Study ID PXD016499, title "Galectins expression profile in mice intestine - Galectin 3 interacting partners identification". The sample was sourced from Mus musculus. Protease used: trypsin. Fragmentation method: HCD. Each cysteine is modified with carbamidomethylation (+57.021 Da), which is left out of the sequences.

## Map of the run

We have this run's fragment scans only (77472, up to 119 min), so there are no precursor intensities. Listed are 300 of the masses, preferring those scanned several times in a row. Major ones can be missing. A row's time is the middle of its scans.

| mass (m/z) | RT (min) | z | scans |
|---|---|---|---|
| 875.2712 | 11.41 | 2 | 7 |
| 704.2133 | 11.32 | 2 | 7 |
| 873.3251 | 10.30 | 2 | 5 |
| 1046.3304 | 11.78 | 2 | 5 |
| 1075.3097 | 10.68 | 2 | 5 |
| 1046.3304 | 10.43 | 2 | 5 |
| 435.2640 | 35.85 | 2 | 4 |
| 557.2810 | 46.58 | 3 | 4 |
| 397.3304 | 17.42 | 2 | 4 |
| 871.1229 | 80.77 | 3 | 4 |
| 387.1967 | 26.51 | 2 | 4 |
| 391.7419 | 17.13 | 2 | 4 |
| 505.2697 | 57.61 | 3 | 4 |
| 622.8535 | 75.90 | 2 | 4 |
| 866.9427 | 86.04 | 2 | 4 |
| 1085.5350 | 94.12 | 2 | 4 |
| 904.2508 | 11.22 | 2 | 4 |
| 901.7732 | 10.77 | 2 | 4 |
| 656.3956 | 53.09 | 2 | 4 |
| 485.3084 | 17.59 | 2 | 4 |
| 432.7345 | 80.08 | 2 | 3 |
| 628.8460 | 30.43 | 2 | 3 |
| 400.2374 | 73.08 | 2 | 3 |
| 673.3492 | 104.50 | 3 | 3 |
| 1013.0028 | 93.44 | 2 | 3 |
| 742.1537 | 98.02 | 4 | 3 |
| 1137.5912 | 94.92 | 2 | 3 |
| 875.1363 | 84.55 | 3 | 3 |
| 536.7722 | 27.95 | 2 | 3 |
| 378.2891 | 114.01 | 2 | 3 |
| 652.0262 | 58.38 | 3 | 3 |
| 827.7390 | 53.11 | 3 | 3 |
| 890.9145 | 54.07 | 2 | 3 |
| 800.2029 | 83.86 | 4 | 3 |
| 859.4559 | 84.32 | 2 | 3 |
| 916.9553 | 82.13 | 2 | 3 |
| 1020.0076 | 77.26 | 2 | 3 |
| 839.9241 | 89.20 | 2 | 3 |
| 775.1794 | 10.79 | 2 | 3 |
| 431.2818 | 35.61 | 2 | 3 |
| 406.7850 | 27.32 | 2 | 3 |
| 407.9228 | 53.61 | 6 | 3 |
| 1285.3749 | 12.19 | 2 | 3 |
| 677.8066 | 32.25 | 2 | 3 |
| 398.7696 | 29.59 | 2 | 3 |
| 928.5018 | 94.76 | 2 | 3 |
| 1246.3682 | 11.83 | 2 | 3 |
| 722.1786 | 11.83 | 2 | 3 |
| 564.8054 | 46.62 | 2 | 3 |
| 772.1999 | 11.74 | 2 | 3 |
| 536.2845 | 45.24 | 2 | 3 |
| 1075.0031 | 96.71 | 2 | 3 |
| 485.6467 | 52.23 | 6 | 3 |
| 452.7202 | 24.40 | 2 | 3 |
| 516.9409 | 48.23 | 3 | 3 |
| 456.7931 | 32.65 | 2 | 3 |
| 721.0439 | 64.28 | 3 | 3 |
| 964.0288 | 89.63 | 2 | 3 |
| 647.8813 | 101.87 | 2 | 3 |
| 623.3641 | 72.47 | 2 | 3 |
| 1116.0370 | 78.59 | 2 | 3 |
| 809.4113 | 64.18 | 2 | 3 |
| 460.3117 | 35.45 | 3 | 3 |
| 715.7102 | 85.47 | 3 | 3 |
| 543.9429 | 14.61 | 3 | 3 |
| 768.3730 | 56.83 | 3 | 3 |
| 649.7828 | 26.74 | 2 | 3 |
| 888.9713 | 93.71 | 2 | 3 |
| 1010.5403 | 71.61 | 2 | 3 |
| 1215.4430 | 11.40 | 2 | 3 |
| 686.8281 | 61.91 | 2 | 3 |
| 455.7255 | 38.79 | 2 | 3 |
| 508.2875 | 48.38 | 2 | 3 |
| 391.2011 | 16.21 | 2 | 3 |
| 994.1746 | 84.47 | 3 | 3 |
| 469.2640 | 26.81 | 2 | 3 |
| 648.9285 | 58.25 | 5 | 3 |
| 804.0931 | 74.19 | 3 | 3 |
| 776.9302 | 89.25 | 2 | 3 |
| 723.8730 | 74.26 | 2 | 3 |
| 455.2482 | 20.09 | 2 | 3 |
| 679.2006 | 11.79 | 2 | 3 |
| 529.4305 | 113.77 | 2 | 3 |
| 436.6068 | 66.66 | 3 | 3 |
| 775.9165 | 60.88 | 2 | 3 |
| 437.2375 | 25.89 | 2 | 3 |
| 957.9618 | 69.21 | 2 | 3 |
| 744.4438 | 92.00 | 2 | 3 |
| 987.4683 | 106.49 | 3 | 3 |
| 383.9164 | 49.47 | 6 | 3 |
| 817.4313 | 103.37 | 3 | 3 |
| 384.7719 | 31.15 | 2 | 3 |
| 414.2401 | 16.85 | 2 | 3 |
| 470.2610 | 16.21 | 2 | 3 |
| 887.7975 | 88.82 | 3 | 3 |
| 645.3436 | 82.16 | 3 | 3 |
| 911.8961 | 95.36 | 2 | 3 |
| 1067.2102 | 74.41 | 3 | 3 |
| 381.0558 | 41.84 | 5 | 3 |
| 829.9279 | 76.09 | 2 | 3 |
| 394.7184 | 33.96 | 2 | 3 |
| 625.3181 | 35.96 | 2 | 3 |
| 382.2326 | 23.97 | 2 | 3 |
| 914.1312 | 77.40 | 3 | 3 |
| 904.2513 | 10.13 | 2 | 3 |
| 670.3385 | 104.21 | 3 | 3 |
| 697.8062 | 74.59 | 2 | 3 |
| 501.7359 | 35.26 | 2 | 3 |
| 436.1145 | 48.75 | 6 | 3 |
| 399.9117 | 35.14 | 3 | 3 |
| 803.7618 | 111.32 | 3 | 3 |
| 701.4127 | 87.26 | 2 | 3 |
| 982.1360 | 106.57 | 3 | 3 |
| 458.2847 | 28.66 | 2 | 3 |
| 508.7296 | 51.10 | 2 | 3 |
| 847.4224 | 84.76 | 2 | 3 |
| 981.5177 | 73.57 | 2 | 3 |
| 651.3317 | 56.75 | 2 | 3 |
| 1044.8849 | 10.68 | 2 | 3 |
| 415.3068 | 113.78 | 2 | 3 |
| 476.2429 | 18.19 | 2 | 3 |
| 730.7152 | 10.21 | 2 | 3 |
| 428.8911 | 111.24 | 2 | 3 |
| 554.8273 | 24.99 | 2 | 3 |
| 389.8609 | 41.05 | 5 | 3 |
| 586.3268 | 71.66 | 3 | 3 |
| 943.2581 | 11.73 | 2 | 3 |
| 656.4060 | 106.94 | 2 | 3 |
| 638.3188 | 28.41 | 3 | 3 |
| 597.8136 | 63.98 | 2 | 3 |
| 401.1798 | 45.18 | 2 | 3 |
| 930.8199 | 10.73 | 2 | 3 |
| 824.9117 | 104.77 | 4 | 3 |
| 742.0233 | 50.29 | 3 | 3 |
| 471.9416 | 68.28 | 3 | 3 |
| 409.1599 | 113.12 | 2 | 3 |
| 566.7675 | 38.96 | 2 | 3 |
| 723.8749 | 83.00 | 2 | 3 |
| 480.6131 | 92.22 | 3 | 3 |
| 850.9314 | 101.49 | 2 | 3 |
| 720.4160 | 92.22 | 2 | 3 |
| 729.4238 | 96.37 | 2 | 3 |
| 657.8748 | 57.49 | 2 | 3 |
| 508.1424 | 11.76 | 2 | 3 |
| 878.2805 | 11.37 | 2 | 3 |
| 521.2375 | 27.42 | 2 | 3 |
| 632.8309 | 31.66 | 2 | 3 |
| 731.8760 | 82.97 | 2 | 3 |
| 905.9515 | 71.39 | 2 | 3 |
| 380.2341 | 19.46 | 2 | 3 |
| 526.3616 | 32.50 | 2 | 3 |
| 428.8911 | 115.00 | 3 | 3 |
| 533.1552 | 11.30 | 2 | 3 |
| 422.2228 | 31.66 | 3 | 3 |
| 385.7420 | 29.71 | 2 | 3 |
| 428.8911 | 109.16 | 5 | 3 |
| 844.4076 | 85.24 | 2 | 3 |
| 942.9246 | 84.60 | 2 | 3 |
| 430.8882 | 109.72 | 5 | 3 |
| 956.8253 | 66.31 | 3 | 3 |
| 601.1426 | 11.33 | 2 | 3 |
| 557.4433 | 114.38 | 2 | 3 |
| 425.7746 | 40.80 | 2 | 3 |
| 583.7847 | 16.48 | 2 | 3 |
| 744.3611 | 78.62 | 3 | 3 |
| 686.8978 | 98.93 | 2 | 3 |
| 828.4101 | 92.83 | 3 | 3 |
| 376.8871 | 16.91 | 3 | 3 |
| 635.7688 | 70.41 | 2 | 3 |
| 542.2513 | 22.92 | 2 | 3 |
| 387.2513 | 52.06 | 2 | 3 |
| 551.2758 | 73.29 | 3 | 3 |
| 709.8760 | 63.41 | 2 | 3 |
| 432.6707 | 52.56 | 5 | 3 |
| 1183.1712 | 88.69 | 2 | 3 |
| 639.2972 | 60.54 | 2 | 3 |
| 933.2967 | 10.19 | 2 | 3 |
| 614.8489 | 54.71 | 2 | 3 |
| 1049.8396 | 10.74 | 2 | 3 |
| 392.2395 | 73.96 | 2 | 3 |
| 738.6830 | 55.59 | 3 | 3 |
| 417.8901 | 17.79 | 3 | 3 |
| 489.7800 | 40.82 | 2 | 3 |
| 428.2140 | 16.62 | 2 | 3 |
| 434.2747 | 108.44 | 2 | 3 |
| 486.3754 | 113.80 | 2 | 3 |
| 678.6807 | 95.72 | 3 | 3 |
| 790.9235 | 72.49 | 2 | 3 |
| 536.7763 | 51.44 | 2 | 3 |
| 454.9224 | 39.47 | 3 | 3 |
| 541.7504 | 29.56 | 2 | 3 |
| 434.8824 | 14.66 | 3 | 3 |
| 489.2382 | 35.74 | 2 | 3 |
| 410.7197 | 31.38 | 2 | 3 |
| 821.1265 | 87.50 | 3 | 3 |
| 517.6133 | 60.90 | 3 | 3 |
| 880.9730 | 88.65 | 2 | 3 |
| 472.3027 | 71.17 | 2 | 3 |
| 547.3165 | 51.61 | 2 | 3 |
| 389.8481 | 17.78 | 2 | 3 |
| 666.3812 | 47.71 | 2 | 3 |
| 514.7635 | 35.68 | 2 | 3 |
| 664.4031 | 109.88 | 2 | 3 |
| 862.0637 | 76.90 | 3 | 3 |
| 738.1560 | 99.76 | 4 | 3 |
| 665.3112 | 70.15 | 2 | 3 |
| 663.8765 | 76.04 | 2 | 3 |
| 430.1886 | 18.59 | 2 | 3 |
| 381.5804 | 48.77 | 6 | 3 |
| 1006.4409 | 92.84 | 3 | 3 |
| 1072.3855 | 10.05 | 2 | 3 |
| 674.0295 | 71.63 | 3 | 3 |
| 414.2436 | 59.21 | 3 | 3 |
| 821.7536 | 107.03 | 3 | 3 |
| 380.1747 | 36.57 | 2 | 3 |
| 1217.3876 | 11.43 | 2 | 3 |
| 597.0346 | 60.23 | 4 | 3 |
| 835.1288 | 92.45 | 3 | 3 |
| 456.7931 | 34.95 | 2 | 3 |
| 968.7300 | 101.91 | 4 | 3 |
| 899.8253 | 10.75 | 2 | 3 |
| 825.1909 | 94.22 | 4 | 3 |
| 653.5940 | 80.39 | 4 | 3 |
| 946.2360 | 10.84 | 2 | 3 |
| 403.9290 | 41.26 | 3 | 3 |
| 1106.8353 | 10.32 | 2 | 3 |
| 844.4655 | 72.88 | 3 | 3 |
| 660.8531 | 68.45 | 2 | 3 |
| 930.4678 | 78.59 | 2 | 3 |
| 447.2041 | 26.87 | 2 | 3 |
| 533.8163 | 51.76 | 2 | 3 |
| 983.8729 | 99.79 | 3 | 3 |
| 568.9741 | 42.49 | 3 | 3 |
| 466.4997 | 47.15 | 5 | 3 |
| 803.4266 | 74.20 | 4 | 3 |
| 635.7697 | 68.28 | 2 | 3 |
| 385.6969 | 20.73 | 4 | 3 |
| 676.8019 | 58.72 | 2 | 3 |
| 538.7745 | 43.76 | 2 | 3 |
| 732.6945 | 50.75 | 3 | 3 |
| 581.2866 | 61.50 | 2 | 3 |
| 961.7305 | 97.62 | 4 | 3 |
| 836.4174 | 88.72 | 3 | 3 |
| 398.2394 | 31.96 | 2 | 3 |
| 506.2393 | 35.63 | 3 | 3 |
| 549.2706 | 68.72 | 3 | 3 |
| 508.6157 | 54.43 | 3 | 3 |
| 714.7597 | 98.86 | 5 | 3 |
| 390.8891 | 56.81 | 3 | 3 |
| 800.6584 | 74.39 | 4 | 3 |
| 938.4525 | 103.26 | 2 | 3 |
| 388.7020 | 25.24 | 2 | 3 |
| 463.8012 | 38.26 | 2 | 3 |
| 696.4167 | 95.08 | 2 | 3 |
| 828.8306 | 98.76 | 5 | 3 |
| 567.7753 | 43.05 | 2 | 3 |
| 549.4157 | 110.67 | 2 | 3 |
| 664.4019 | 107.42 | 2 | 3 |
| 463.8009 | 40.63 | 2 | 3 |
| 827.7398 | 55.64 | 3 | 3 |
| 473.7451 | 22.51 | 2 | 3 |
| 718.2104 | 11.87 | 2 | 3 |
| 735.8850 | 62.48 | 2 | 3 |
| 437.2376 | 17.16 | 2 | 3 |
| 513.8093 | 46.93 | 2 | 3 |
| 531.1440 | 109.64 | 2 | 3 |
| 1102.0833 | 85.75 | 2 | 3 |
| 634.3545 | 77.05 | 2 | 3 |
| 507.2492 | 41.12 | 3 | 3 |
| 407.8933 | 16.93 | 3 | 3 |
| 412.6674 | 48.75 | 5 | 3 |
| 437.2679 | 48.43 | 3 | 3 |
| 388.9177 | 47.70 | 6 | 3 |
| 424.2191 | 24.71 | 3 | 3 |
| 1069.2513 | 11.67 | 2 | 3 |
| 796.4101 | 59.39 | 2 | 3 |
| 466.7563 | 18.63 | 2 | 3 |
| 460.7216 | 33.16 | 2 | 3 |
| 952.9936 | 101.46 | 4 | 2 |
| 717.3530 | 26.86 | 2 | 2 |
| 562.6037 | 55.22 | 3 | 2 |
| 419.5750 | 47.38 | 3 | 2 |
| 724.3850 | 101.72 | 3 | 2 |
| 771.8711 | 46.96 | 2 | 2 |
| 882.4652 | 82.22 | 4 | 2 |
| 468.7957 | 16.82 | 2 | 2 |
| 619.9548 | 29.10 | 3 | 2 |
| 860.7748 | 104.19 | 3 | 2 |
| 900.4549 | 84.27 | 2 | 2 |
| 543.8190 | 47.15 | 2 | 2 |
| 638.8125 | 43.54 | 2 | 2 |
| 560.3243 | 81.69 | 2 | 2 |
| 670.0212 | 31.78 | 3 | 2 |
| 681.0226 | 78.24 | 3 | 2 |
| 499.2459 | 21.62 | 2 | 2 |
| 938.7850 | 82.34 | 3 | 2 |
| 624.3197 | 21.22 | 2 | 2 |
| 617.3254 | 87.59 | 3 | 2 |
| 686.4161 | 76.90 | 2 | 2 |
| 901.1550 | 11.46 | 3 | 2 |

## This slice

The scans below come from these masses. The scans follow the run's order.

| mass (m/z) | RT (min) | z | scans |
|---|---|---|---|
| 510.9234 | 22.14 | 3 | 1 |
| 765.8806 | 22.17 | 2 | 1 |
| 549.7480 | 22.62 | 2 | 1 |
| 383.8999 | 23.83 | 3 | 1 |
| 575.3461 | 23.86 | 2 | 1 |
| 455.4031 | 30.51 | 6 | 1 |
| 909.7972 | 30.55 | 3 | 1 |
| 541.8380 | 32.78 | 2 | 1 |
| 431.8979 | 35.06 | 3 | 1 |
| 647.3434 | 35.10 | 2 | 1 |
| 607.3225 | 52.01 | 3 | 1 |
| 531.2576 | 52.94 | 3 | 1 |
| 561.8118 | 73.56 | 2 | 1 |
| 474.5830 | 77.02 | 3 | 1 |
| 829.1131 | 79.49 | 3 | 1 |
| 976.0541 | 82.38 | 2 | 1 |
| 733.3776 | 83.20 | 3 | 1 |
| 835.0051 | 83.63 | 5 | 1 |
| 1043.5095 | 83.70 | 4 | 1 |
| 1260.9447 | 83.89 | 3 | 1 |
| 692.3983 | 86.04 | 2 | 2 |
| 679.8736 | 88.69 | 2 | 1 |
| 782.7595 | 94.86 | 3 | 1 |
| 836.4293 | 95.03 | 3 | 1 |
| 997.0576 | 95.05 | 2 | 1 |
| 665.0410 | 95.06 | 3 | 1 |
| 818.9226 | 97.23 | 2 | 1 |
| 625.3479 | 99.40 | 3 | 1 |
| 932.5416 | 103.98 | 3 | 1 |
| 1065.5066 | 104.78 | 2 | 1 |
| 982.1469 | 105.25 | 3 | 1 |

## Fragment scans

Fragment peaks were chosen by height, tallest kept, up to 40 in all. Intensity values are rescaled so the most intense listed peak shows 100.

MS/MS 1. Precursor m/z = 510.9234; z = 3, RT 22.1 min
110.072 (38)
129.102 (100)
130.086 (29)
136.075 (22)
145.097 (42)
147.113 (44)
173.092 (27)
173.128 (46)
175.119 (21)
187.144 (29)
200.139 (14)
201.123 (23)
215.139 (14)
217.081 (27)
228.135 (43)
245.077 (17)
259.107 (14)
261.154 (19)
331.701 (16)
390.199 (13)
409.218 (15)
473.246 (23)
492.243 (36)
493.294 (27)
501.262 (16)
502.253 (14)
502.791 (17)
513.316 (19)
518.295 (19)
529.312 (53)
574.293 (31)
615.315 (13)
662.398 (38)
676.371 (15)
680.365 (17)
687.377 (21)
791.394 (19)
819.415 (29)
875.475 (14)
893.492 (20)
Peptide call: TAEHFQEAVKENK
Match confidence: 0.99
Peak identities: y1 at 147.113, y2 at 261.154, y3 at 390.199, y4 at 518.295, y7++ at 409.218, y8++ at 473.246, y10++ at 615.315, b2 at 173.092, y1-H2O at 129.102, y1-NH3 at 130.086, y4-NH3 at 501.262, a2 at 145.097, Imm-H at 110.072

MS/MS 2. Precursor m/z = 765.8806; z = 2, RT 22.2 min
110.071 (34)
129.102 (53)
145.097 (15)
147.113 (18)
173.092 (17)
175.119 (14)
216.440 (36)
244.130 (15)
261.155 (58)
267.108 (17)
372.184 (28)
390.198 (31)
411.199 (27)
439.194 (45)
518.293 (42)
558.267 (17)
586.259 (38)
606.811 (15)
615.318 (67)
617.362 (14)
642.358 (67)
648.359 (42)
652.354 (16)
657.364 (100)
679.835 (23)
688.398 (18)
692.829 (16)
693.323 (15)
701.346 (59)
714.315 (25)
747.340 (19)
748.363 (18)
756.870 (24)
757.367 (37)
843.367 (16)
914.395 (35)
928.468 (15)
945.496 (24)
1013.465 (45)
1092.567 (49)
The same neutral mass as scan 1, in a different charge state and at about the same time. Recurring here: that scan's b2, y1, y2, y3, y4 and y10++.
Peptide call: TAEHFQEAVKENK
Match confidence: 0.99
Peak identities: y1 at 147.113, y2 at 261.155, y3 at 390.198, y4 at 518.293, y5 at 617.362, y6 at 688.398, y8 at 945.496, y9 at 1092.567, y10++ at 615.318, y11++ at 679.835, b2 at 173.092, b4 at 439.194, b5 at 586.259, b6 at 714.315, b7 at 843.367, b8 at 914.395, b9 at 1013.465, b12++ at 692.829, y1-H2O at 129.102, y2-NH3 at 244.130, y3-H2O at 372.184, y8-NH3 at 928.468, y10-NH3++ at 606.811, a2 at 145.097, a4 at 411.199, a5 at 558.267, prec-H2O++ at 756.870, prec-NH3++ at 757.367, int. EH at 267.108, Imm-H at 110.071

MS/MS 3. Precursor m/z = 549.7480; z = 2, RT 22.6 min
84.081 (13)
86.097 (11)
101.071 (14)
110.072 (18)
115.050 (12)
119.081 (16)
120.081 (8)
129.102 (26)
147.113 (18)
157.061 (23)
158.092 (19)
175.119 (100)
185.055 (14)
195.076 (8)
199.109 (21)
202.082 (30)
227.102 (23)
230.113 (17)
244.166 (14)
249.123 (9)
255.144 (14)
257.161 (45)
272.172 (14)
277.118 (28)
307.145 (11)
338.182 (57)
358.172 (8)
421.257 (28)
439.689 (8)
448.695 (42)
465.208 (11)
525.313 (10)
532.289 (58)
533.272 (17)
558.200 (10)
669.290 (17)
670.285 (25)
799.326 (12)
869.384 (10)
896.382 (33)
Peptide call: TQEFQSACK
Match confidence: 0.90
Peak identities: y1 at 147.113, y2 at 307.145, y4 at 465.208, y7 at 869.384, b2 at 230.113, y1-H2O at 129.102, Imm-K-NH3 at 84.081, Imm-Q at 101.071, Imm-F at 120.081

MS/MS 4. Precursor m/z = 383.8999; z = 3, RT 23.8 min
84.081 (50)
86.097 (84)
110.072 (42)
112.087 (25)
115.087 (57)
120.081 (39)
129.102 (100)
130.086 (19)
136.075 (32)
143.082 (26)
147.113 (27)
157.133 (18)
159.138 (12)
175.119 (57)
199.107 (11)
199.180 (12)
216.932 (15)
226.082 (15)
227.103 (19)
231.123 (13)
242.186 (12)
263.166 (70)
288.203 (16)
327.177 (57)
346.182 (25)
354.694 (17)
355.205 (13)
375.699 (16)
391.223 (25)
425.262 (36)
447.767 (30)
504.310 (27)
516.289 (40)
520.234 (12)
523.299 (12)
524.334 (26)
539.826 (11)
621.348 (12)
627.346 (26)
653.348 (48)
Peptide call: AALLKHGLGNR
Match confidence: 0.99
Peak identities: y1 at 175.119, y3 at 346.182, y5 at 516.289, y6 at 653.348, y6++ at 327.177, y7++ at 391.223, y8++ at 447.767, y9++ at 504.310, y10++ at 539.826, b2 at 143.082, a2 at 115.087, int. LK at 242.186, Imm-K-NH3 at 84.081, Imm-L/I at 86.097, Imm-H at 110.072, Imm-R-NH3 at 112.087

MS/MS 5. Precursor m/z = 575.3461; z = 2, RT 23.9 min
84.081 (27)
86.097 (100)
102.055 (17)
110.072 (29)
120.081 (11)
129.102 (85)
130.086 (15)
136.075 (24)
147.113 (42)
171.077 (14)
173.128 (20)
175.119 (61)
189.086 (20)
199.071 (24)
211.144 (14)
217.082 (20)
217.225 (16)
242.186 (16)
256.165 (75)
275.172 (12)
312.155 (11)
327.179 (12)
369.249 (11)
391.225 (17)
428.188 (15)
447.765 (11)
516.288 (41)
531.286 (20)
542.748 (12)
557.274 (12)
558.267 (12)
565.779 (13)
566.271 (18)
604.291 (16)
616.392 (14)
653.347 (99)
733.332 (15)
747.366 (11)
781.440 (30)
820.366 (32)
The same neutral mass as scan 4, in a different charge state and at about the same time. Recurring here: that scan's y1, y5, y6, y6++, y7++ and y8++.
Peptide call: AALLKHGLGNR
Match confidence: 0.99
Peak identities: y1 at 175.119, y5 at 516.288, y6 at 653.347, y6++ at 327.179, y7 at 781.440, y7++ at 391.225, y8++ at 447.765, b3 at 256.165, b4 at 369.249, b6-H2O at 616.392, int. LK at 242.186, Imm-K-NH3 at 84.081, Imm-L/I at 86.097, Imm-H at 110.072

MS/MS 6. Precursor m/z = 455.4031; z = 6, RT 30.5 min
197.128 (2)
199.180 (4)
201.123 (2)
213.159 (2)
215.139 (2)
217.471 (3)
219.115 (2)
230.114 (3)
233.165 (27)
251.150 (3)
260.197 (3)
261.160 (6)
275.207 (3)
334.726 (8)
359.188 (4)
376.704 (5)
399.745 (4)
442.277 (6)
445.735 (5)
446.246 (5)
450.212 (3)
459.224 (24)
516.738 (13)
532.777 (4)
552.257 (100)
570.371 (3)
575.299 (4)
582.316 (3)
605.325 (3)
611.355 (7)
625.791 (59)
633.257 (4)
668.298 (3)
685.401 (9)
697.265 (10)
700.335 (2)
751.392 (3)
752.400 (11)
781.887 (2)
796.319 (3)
Peptide call: TSNRPLM(ox)VIHHLDECPHSQALKK
Match confidence: 0.60
Peak identities: y2 at 275.207, y13++ at 781.887, b4 at 459.224, y5-NH3 at 570.371, b7-CH4SO at 752.400

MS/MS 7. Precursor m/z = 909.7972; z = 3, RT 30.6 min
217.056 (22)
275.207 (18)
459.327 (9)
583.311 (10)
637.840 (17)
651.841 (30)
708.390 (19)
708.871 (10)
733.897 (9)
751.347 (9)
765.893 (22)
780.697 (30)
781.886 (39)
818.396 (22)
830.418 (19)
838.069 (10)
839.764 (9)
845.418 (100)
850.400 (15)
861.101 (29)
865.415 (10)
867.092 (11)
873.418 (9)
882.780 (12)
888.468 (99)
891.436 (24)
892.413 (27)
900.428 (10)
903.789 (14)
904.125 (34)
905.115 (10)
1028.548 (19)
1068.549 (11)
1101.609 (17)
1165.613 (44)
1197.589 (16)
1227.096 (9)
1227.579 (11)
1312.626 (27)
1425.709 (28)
Peptide call: TSNRPLM(ox)VIHHLDECPHSQALKK
Match confidence: 0.90
Peak identities: y2 at 275.207, y4 at 459.327, y9 at 1068.549, y10 at 1197.589, y11 at 1312.626, y12 at 1425.709, y13++ at 781.886, b9 at 1028.548, b10 at 1165.613, b10++ at 583.311, b11++ at 651.841, b12++ at 708.390, b13++ at 765.893, b14++ at 830.418, b21++ at 1227.096, b10-CH4SO at 1101.609, prec-CH4SO+++ at 888.468, prec-H2O+++ at 903.789, prec-NH3+++ at 904.125

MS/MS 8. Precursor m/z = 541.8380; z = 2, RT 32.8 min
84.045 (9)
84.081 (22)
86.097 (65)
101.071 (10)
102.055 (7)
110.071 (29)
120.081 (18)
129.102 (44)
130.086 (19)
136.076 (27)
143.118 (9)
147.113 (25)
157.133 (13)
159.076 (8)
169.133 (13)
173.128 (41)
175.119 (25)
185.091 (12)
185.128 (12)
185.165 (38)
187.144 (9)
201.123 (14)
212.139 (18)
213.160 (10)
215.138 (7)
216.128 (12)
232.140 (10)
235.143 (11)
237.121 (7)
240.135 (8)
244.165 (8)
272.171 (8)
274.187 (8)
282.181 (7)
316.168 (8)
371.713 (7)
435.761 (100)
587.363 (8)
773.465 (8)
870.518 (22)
Peptide call: LVPSVNGIRK
Match confidence: 0.90
Peak identities: y1 at 147.113, y5 at 587.363, y7 at 773.465, y8 at 870.518, y8++ at 435.761, b2 at 213.160, y1-H2O at 129.102, y1-NH3 at 130.086, a2 at 185.165, Imm-K-NH3 at 84.081, Imm-L/I at 86.097

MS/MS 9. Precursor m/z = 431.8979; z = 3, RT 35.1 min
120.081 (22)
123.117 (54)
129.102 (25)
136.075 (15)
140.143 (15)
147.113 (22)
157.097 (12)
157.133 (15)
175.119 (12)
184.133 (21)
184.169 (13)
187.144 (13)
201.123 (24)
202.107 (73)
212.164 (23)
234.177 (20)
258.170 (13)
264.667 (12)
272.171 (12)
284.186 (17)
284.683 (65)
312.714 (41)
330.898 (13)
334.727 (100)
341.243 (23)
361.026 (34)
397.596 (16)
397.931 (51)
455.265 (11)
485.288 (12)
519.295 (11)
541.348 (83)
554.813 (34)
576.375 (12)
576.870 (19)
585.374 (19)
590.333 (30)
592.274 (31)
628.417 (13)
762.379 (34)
Peptide call: QQPLTELEAHK
Match confidence: 0.55
Peak identities: y1 at 147.113, y9++ at 519.295, y1-H2O at 129.102

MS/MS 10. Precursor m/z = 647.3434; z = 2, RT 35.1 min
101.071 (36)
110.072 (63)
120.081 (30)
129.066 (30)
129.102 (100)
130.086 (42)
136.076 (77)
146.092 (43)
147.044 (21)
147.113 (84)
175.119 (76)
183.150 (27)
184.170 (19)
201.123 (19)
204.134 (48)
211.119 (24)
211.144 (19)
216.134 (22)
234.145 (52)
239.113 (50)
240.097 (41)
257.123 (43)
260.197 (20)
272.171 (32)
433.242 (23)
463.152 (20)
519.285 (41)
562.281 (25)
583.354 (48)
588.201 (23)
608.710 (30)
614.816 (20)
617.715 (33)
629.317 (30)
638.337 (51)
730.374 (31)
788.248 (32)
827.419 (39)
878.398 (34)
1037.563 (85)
Peptide call: QQPLTELEAHK
Match confidence: 0.90
Peak identities: y1 at 147.113, y7 at 827.419, y9 at 1037.563, y9++ at 519.285, b2 at 257.123, y1-H2O at 129.102, y1-NH3 at 130.086, b2-H2O at 239.113, b2-NH3 at 240.097, a1 at 101.071, prec-H2O++ at 638.337, Imm-H at 110.072

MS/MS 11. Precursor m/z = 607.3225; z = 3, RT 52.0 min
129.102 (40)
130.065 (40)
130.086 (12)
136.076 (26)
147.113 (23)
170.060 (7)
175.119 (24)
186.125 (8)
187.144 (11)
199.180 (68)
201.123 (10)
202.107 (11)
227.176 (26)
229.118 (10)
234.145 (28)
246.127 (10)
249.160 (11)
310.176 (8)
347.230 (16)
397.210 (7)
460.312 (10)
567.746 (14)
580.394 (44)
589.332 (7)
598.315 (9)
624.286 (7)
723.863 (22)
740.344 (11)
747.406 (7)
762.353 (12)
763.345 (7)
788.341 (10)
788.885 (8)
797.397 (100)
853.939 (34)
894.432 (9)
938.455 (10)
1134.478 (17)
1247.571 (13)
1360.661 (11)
Peptide call: ILFSNREEQQDILSK
Match confidence: 0.99
Peak identities: y1 at 147.113, y2 at 234.145, y3 at 347.230, y4 at 460.312, y12++ at 723.863, y13++ at 797.397, y14++ at 853.939, b2 at 227.176, b11 at 1360.661, y1-H2O at 129.102, y1-NH3 at 130.086, y13-NH3++ at 788.885, a2 at 199.180, int. LS at 201.123, int. DI at 229.118

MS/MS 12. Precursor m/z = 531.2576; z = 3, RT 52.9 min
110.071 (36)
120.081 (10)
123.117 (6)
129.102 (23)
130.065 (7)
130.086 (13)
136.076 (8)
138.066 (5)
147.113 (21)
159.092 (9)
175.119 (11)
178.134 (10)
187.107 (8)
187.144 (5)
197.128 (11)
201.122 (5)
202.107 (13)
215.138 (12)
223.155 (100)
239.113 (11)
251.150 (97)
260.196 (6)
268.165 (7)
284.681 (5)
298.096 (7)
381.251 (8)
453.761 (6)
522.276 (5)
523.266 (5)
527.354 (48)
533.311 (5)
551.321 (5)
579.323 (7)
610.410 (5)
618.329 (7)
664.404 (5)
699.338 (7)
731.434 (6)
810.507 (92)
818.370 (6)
Peptide call: CHFTWELDIKDK
Match confidence: 0.90
Peak identities: y1 at 147.113, y6 at 731.434, b2 at 298.096, y1-H2O at 129.102, y1-NH3 at 130.086, y3-NH3++ at 187.107, Imm-H at 110.071, Imm-F at 120.081, Imm-W at 159.092

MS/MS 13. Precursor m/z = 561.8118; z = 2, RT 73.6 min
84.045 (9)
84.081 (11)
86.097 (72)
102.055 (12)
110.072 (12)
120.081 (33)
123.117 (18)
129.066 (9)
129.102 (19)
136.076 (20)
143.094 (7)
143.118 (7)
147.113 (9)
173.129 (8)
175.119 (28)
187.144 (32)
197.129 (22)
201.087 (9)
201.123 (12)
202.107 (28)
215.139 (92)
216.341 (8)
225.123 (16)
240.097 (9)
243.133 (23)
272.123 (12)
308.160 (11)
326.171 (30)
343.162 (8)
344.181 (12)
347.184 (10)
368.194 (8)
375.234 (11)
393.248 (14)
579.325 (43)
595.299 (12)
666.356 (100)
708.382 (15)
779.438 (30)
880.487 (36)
Peptide call: ELTLSGFSLR
Match confidence: 0.99
Peak identities: y1 at 175.119, y3 at 375.234, y5 at 579.325, y6 at 666.356, y7 at 779.438, y8 at 880.487, b2 at 243.133, b3 at 344.181, b2-H2O at 225.123, b3-H2O at 326.171, a1 at 102.055, a2 at 215.139, int. LS-CO at 173.129, int. LS at 201.123, Imm-E-H2O at 84.045, Imm-L/I at 86.097, Imm-F at 120.081

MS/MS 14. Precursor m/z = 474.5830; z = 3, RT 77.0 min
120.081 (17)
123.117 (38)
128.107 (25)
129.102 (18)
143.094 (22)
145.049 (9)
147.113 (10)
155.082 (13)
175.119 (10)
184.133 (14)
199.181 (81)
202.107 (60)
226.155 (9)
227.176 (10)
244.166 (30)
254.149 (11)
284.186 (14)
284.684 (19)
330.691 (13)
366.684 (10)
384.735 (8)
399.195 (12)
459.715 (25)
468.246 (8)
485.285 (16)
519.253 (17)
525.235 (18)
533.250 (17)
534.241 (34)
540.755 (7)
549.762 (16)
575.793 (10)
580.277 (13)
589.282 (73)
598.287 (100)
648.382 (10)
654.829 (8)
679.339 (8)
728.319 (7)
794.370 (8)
Peptide call: IIPGVVDGEFLPK plus a calcium ion in place of two protons (+37.947 Da), site not determined
Match confidence: 0.90
Peak identities: y1 at 147.113, y2 at 244.166, y10++ at 549.762, y11++ at 598.287, y11+++ at 399.195, y12++ at 654.829, b2 at 227.176, y1-H2O at 129.102, y2-H2O at 226.155, y10-H2O++ at 540.755, y11-H2O++ at 589.282, a2 at 199.181, int. PG at 155.082, int. PGV at 254.149, int. PGVVD at 468.246, Imm-F at 120.081

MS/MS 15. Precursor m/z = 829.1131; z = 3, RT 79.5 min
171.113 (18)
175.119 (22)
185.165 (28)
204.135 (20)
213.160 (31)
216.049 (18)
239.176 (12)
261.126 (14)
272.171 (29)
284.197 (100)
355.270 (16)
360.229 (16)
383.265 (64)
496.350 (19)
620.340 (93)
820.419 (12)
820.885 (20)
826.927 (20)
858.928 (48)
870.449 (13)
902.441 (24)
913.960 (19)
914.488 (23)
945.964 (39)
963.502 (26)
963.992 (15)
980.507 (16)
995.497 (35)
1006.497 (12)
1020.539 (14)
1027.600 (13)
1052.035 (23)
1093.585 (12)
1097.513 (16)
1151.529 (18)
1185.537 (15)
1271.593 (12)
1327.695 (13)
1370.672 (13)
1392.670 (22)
Peptide call: GLIVIVSSPGGLQHM(ox)FNVPYGVGK
Match confidence: 0.99
Peak identities: y2 at 204.135, y4 at 360.229, y6 at 620.340, y12 at 1392.670, y16++ at 858.928, y17++ at 902.441, y18++ at 945.964, y19++ at 995.497, y20++ at 1052.035, b2 at 171.113, b3 at 284.197, b4 at 383.265, b5 at 496.350, y9-NH3 at 963.502, y16-CH4SO++ at 826.927, y17-CH4SO++ at 870.449, y18-CH4SO++ at 913.960, a4 at 355.270, int. IV-CO at 185.165, int. IV at 213.160, int. PY at 261.126

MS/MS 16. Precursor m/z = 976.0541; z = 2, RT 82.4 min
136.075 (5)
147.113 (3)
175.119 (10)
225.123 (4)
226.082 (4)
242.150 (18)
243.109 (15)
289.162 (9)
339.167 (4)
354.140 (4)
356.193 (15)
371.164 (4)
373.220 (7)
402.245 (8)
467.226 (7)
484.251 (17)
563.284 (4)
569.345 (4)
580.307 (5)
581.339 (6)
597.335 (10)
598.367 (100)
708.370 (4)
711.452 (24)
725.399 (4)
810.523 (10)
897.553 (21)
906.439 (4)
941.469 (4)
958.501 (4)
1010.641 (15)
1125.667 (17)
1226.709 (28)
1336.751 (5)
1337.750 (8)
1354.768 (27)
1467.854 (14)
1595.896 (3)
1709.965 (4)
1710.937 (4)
Peptide call: LQNQLQTDLSVIPVINR
Match confidence: 0.99
Peak identities: y1 at 175.119, y2 at 289.162, y3 at 402.245, y5 at 598.367, y6 at 711.452, y7 at 810.523, y8 at 897.553, y9 at 1010.641, y10 at 1125.667, y11 at 1226.709, y12 at 1354.768, y13 at 1467.854, y15 at 1709.965, b2 at 242.150, b3 at 356.193, b4 at 484.251, b5 at 597.335, b6 at 725.399, b8 at 941.469, y5-NH3 at 581.339, y12-H2O at 1336.751, y12-NH3 at 1337.750, b2-NH3 at 225.123, b3-NH3 at 339.167, b4-NH3 at 467.226, b5-NH3 at 580.307, b6-NH3 at 708.370, a5 at 569.345, int. QN at 243.109

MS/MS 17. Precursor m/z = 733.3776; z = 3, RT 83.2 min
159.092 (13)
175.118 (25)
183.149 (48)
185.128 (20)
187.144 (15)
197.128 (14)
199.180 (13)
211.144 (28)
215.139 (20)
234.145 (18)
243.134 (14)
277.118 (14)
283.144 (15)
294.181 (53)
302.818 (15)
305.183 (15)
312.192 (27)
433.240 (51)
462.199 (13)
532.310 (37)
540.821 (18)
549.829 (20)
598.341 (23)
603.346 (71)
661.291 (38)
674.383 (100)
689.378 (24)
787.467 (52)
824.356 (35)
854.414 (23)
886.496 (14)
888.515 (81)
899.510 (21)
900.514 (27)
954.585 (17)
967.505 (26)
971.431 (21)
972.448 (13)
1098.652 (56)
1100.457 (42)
Peptide call: VSQM(ox)AQYFEPLTLAAVGAASK
Match confidence: 0.99
Peak identities: y2 at 234.145, y3 at 305.183, y5 at 433.240, y6 at 532.310, y7 at 603.346, y8 at 674.383, y9 at 787.467, y10 at 888.515, y12 at 1098.652, y12++ at 549.829, b4 at 462.199, b6 at 661.291, b7 at 824.356, b8 at 971.431, y12-H2O++ at 540.821, int. PL-CO at 183.149, int. LA at 185.128, int. LT-CO at 187.144, int. LT-H2O at 197.128, int. PL at 211.144, int. LT at 215.139, int. FE at 277.118, int. PLT-H2O at 294.181, int. PLT at 312.192

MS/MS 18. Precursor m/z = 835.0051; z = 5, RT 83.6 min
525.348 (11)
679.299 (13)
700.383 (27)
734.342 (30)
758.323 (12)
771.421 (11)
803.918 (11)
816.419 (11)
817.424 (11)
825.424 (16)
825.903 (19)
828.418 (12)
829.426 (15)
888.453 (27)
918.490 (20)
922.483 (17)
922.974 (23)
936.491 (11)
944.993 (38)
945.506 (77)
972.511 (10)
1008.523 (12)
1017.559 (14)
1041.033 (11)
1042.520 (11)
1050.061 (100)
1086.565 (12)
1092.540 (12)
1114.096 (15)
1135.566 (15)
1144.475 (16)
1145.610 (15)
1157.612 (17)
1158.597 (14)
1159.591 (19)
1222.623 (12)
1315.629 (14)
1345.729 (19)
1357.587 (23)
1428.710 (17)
Peptide call: VNPSQTHNNMYAWGQESGAPILTDDVSLQVFMDHLKK
Match confidence: 0.90
Peak identities: y4 at 525.348, y6 at 771.421, y7 at 918.490, y8 at 1017.559, y9 at 1145.610, y11 at 1345.729, y15++ at 888.453, y16++ at 944.993, y18++ at 1050.061, y18+++ at 700.383, y20++ at 1114.096, y21++ at 1157.612, b12 at 1357.587, b12++ at 679.299, y14-NH3++ at 829.426, y16-NH3++ at 936.491

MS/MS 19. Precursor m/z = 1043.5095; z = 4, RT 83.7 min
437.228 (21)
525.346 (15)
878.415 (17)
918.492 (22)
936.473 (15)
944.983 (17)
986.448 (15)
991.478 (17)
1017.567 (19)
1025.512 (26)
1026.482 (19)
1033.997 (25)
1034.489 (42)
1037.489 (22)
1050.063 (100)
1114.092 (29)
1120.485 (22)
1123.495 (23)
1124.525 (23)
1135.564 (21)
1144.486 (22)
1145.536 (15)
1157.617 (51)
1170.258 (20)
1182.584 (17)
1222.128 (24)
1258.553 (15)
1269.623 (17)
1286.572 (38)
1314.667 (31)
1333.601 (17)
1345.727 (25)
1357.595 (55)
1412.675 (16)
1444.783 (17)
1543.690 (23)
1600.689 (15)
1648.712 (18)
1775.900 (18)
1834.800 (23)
Same neutral mass as scan 18, in a different charge state and at about the same time. The peaks in common include that scan's y4, y7, y8, y11, y16++, y18++, y20++ and y21++.
Peptide call: VNPSQTHNNMYAWGQESGAPILTDDVSLQVFMDHLKK
Match confidence: 0.90
Peak identities: y4 at 525.346, y7 at 918.492, y8 at 1017.567, y11 at 1345.727, y12 at 1444.783, y15 at 1775.900, y16++ at 944.983, y18++ at 1050.063, y20++ at 1114.092, y21++ at 1157.617, y22++ at 1222.128, y24++ at 1314.667, b8 at 878.415, b10 at 1123.495, b11 at 1286.572, b12 at 1357.595, b13 at 1543.690, b14 at 1600.689, y16-NH3++ at 936.473

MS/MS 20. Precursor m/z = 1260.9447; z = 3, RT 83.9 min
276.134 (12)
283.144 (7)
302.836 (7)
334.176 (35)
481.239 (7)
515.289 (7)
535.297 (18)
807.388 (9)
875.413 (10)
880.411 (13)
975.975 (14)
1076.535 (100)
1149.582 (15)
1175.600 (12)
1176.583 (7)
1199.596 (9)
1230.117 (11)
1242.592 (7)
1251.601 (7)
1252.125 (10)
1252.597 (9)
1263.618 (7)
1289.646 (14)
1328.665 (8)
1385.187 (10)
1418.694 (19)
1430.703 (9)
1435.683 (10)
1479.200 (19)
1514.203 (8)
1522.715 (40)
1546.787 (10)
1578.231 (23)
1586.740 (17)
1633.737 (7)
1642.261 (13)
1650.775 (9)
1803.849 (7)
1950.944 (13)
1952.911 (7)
Peptide call: GLYFQQSSTNEEVTFVFQEKENVPVTEDNFVR
Match confidence: 0.99
Peak identities: y4 at 535.297, y7 at 880.411, y9 at 1076.535, y10 at 1175.600, y11 at 1289.646, y12 at 1418.694, y13 at 1546.787, y16 at 1950.944, y16++ at 975.975, y19++ at 1149.582, y21++ at 1263.618, y23++ at 1385.187, y24++ at 1435.683, y25++ at 1479.200, y26++ at 1522.715, y27++ at 1586.740, y28++ at 1650.775, b3 at 334.176, b4 at 481.239, b31++ at 1803.849, y26-NH3++ at 1514.203, y27-NH3++ at 1578.231, y28-NH3++ at 1642.261, int. FQ at 276.134

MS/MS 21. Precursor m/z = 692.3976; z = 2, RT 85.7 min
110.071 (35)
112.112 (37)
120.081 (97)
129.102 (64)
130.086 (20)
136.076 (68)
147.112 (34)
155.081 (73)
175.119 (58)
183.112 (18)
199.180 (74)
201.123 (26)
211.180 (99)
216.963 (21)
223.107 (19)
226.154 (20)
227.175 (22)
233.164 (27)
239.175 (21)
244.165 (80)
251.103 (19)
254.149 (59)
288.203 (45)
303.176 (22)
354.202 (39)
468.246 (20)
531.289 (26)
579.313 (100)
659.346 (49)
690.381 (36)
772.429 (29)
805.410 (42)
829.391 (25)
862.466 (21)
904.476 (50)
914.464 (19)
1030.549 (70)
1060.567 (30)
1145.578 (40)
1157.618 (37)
Against scan 14, this peptide measures about 37.95 Da lighter. Shared peaks include scan 14's b2, y1 and y2. Shifted by that mass, divided by the ion's charge: that scan's y11++ to 579.313.
Peptide call: IIPGVVDGEFLPK
Match confidence: 0.99
Peak identities: y1 at 147.112, y2 at 244.165, y6 at 690.381, y7 at 805.410, y8 at 904.476, y10 at 1060.567, y11 at 1157.618, y11++ at 579.313, b2 at 227.175, y1-H2O at 129.102, y1-NH3 at 130.086, y2-H2O at 226.154, b9-H2O at 862.466, a2 at 199.180, int. PGV at 254.149, int. PGVVD at 468.246, Imm-F at 120.081

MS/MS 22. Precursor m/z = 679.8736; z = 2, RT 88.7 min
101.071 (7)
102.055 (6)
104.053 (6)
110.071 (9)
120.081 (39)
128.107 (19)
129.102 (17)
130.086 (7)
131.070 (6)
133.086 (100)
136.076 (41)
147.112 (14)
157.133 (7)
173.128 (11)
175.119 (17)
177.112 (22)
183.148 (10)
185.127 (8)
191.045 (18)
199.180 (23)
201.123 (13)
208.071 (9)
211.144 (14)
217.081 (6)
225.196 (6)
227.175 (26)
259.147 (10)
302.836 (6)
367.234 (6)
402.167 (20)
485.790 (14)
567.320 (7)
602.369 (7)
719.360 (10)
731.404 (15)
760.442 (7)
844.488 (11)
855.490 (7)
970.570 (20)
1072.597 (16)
Peptide call: (ac)-LMDLLEEGLKR
Match confidence: 0.85
Peak identities: y1 at 175.119, y6 at 731.404, y7 at 844.488, y9 at 1072.597, b3 at 402.167, a1 at 128.107, a2 at 259.147, Imm-E at 102.055, Imm-M at 104.053

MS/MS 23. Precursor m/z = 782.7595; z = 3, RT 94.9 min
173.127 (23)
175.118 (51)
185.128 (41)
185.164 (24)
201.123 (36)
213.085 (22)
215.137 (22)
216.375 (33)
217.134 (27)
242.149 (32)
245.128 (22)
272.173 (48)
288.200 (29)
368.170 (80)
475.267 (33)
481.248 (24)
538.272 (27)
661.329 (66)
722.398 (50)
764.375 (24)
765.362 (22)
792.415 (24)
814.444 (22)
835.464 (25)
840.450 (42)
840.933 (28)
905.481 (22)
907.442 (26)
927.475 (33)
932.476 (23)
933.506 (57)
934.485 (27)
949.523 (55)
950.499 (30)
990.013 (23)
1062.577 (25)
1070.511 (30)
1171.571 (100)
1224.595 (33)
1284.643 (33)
Peptide call: (+26)-FGHLGLAINLITYDDRFNLK
Match confidence: 0.35
Peak identities: y8 at 1070.511, y9 at 1171.571, y10 at 1284.643, y16++ at 933.506, b3 at 368.170, b4 at 481.248, b5 at 538.272, b7 at 722.398, b9 at 949.523, b9++ at 475.267, int. GLA at 242.149

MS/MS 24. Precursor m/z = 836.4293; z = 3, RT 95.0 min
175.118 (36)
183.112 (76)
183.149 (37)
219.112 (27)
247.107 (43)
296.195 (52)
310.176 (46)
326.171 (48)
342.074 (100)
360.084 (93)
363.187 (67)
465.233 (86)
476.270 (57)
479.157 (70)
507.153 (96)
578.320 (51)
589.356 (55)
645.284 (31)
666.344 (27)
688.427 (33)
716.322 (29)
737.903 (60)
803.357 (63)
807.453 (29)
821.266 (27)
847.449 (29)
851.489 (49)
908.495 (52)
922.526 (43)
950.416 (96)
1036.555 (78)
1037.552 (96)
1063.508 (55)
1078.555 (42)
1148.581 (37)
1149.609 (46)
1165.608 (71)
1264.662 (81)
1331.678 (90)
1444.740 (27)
Peptide call: (+26)-VGLVEWHPTTANILFSAGYDYK
Match confidence: 0.35
Peak identities: y2 at 310.176, y5 at 645.284, y6 at 716.322, y7 at 803.357, y8 at 950.416, y9 at 1063.508, b2 at 183.112, b3 at 296.195, b7 at 847.449, b12 at 1331.678, b12++ at 666.344, b13 at 1444.740

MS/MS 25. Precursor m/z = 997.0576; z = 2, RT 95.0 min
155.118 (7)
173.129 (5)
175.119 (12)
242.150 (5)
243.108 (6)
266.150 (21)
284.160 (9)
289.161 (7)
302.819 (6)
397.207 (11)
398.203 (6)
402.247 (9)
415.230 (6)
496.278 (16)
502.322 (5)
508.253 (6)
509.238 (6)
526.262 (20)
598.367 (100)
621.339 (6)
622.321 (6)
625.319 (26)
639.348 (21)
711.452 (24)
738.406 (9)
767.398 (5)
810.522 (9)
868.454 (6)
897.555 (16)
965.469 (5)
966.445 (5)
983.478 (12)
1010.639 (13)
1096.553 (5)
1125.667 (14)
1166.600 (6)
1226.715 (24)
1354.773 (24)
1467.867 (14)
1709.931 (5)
Relative to scan 16, this peptide measures about 42.01 Da heavier. Recurring here: that scan's y7, y8, y9, y10, y11, y12, y13 and y15. Shifted by that mass: scan 16's b2 to 284.160, b3 to 398.203, b4 to 526.262, b5 to 639.348, b6 to 767.398.
Peptide call: (ac)-LQNQLQTDLSVIPVINR
Match confidence: 0.50
Peak identities: y1 at 175.119, y2 at 289.161, y3 at 402.247, y5 at 598.367, y6 at 711.452, y7 at 810.522, y8 at 897.555, y9 at 1010.639, y10 at 1125.667, y11 at 1226.715, y12 at 1354.773, y13 at 1467.867, y15 at 1709.931, b2 at 284.160, b3 at 398.203, b4 at 526.262, b5 at 639.348, b6 at 767.398, b7 at 868.454, b8 at 983.478, b9 at 1096.553, b2-H2O at 266.150, b4-H2O at 508.253, b4-NH3 at 509.238, b5-H2O at 621.339, b5-NH3 at 622.321, b8-H2O at 965.469, b8-NH3 at 966.445, int. QL at 242.150, int. QN at 243.108

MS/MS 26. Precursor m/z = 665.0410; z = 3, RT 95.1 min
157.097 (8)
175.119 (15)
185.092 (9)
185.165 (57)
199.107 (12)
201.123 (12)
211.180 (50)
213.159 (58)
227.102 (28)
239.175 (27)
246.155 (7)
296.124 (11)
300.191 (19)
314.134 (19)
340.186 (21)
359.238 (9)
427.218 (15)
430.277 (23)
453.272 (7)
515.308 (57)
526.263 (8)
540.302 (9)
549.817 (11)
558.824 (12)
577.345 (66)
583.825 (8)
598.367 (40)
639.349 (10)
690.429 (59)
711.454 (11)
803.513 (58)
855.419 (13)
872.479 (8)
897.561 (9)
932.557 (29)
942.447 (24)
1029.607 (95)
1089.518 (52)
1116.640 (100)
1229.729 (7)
Peptide call: (ac)-LQNQLQTDLSVIPVINR
Match confidence: 0.40
Peak identities: y1 at 175.119, y5 at 598.367, y6 at 711.454, y8 at 897.561, b4 at 526.263, b5 at 639.349

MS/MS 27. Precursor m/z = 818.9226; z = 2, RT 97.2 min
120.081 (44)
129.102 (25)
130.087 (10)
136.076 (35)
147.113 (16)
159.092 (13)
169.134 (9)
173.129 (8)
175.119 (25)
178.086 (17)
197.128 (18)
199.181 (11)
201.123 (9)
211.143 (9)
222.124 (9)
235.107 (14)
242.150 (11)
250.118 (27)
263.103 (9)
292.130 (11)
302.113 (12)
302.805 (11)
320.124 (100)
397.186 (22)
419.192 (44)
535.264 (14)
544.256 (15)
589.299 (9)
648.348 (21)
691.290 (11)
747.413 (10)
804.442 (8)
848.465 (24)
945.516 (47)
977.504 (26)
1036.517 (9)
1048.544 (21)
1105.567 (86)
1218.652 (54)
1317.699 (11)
Peptide call: (ac)-YNVLGAETVLTQMR
Match confidence: 0.85
Peak identities: y1 at 175.119, y4 at 535.264, y5 at 648.348, y6 at 747.413, y7 at 848.465, y8 at 977.504, y9 at 1048.544, y10 at 1105.567, y11 at 1218.652, b2 at 320.124, b3 at 419.192, b5 at 589.299, b2-H2O at 302.113, a1 at 178.086, a2 at 292.130, int. TV-CO at 173.129, int. TV at 201.123, int. LGA at 242.150, Imm-Y at 136.076

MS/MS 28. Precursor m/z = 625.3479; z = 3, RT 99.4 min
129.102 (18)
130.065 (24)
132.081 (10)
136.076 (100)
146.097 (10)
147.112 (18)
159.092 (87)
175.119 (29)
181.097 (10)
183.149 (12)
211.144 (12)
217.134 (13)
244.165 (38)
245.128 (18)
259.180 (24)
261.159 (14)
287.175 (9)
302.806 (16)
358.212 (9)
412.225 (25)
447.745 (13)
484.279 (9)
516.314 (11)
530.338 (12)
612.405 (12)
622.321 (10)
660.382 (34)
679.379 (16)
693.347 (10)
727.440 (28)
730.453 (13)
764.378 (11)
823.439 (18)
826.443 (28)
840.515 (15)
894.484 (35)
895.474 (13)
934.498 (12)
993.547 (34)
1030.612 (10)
Peptide call: ESYPFLPTVIDGVVLPK
Match confidence: 0.85
Peak identities: y1 at 147.112, y2 at 244.165, y6 at 612.405, y7 at 727.440, y8 at 840.515, y1-H2O at 129.102, int. PFL at 358.212, Imm-Y at 136.076

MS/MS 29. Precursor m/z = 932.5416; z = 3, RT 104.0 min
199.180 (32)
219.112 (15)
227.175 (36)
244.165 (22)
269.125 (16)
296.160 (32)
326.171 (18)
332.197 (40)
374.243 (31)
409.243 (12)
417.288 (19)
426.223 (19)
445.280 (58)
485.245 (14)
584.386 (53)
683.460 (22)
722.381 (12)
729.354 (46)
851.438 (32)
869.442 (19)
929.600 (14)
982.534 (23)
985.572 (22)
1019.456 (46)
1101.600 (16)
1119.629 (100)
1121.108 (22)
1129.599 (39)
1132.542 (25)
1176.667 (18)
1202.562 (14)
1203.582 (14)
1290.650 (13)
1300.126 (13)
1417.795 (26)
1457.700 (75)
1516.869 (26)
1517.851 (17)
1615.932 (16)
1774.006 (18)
Peptide call: IIFALPGNPVSAVVTCNLFVVPALRK
Match confidence: 0.90
Peak identities: y5 at 584.386, y6 at 683.460, y8 at 929.600, y12 at 1417.795, y13 at 1516.869, y14 at 1615.932, y16 at 1774.006, y18++ at 985.572, y21++ at 1119.629, b2 at 227.175, b3 at 374.243, b4 at 445.280, a2 at 199.180, a4 at 417.288, int. FA at 219.112, int. PGN at 269.125, int. IFA at 332.197

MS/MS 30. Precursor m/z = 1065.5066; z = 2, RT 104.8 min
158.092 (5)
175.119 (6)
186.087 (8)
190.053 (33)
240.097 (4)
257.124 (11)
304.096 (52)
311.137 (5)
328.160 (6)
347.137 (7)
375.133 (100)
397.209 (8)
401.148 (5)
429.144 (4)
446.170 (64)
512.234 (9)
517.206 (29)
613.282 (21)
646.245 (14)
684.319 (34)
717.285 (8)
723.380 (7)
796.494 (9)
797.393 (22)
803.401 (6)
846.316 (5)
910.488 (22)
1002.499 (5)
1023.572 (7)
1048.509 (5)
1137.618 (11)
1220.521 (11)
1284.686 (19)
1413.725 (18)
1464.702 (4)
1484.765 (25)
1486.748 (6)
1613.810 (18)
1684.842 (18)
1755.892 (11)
Peptide call: (ac)-M(ox)NAAAEAEFNILLATDSYK
Match confidence: 0.99
Peak identities: y3 at 397.209, y4 at 512.234, y5 at 613.282, y6 at 684.319, y8 at 910.488, y9 at 1023.572, y10 at 1137.618, y11 at 1284.686, y12 at 1413.725, y13 at 1484.765, y14 at 1613.810, y15 at 1684.842, y16 at 1755.892, b1 at 190.053, b2 at 304.096, b3 at 375.133, b4 at 446.170, b5 at 517.206, b6 at 646.245, b7 at 717.285, b11 at 1220.521, b2-CH4SO at 240.097, b3-CH4SO at 311.137, b4-NH3 at 429.144, a3 at 347.137, int. NA-CO at 158.092, int. NA at 186.087, int. NAA at 257.124, int. NAAA at 328.160

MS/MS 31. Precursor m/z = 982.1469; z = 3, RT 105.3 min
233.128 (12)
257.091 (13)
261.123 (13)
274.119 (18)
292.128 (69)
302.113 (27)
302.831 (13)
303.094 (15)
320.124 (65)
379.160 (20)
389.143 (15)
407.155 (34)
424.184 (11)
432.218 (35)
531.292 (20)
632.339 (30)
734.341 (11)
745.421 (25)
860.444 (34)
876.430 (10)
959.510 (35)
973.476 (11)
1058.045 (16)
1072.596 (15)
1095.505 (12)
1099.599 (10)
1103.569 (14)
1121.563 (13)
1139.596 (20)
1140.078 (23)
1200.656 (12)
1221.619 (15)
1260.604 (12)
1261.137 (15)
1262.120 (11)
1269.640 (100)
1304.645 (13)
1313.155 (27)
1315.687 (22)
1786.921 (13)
Peptide call: none found

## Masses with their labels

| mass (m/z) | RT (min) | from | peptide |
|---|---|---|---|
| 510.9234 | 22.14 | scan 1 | TAEHFQEAVKENK |
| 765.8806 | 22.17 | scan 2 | TAEHFQEAVKENK |
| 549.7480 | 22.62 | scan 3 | TQEFQSACK |
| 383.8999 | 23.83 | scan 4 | AALLKHGLGNR |
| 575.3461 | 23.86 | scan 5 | AALLKHGLGNR |
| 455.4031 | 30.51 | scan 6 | TSNRPLM(ox)VIHHLDECPHSQALKK (uncertain) |
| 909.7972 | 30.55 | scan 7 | TSNRPLM(ox)VIHHLDECPHSQALKK |
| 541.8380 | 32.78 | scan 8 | LVPSVNGIRK |
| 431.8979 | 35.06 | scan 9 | QQPLTELEAHK (uncertain) |
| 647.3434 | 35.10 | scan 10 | QQPLTELEAHK |
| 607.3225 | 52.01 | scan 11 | ILFSNREEQQDILSK |
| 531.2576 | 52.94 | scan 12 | CHFTWELDIKDK |
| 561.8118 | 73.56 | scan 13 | ELTLSGFSLR |
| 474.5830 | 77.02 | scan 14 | IIPGVVDGEFLPK with a calcium ion in place of two protons (+37.947 Da); the site is not settled |
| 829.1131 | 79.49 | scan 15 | GLIVIVSSPGGLQHM(ox)FNVPYGVGK |
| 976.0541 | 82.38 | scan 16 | LQNQLQTDLSVIPVINR |
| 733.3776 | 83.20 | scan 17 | VSQM(ox)AQYFEPLTLAAVGAASK |
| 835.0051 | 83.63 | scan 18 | VNPSQTHNNMYAWGQESGAPILTDDVSLQVFMDHLKK |
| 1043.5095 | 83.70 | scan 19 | VNPSQTHNNMYAWGQESGAPILTDDVSLQVFMDHLKK |
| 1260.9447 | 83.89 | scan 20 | GLYFQQSSTNEEVTFVFQEKENVPVTEDNFVR |
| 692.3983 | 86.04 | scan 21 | IIPGVVDGEFLPK |
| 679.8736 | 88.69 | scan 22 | (ac)-LMDLLEEGLKR |
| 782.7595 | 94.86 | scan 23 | (+26)-FGHLGLAINLITYDDRFNLK (only a guess) |
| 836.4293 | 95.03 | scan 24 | (+26)-VGLVEWHPTTANILFSAGYDYK (only a guess) |
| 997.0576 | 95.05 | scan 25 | (ac)-LQNQLQTDLSVIPVINR (uncertain) |
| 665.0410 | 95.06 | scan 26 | (ac)-LQNQLQTDLSVIPVINR (only a guess) |
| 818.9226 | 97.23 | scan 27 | (ac)-YNVLGAETVLTQMR |
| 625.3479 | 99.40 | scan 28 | ESYPFLPTVIDGVVLPK |
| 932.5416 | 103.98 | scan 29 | IIFALPGNPVSAVVTCNLFVVPALRK |
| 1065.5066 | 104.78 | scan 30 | (ac)-M(ox)NAAAEAEFNILLATDSYK |
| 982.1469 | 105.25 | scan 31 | unlabelled |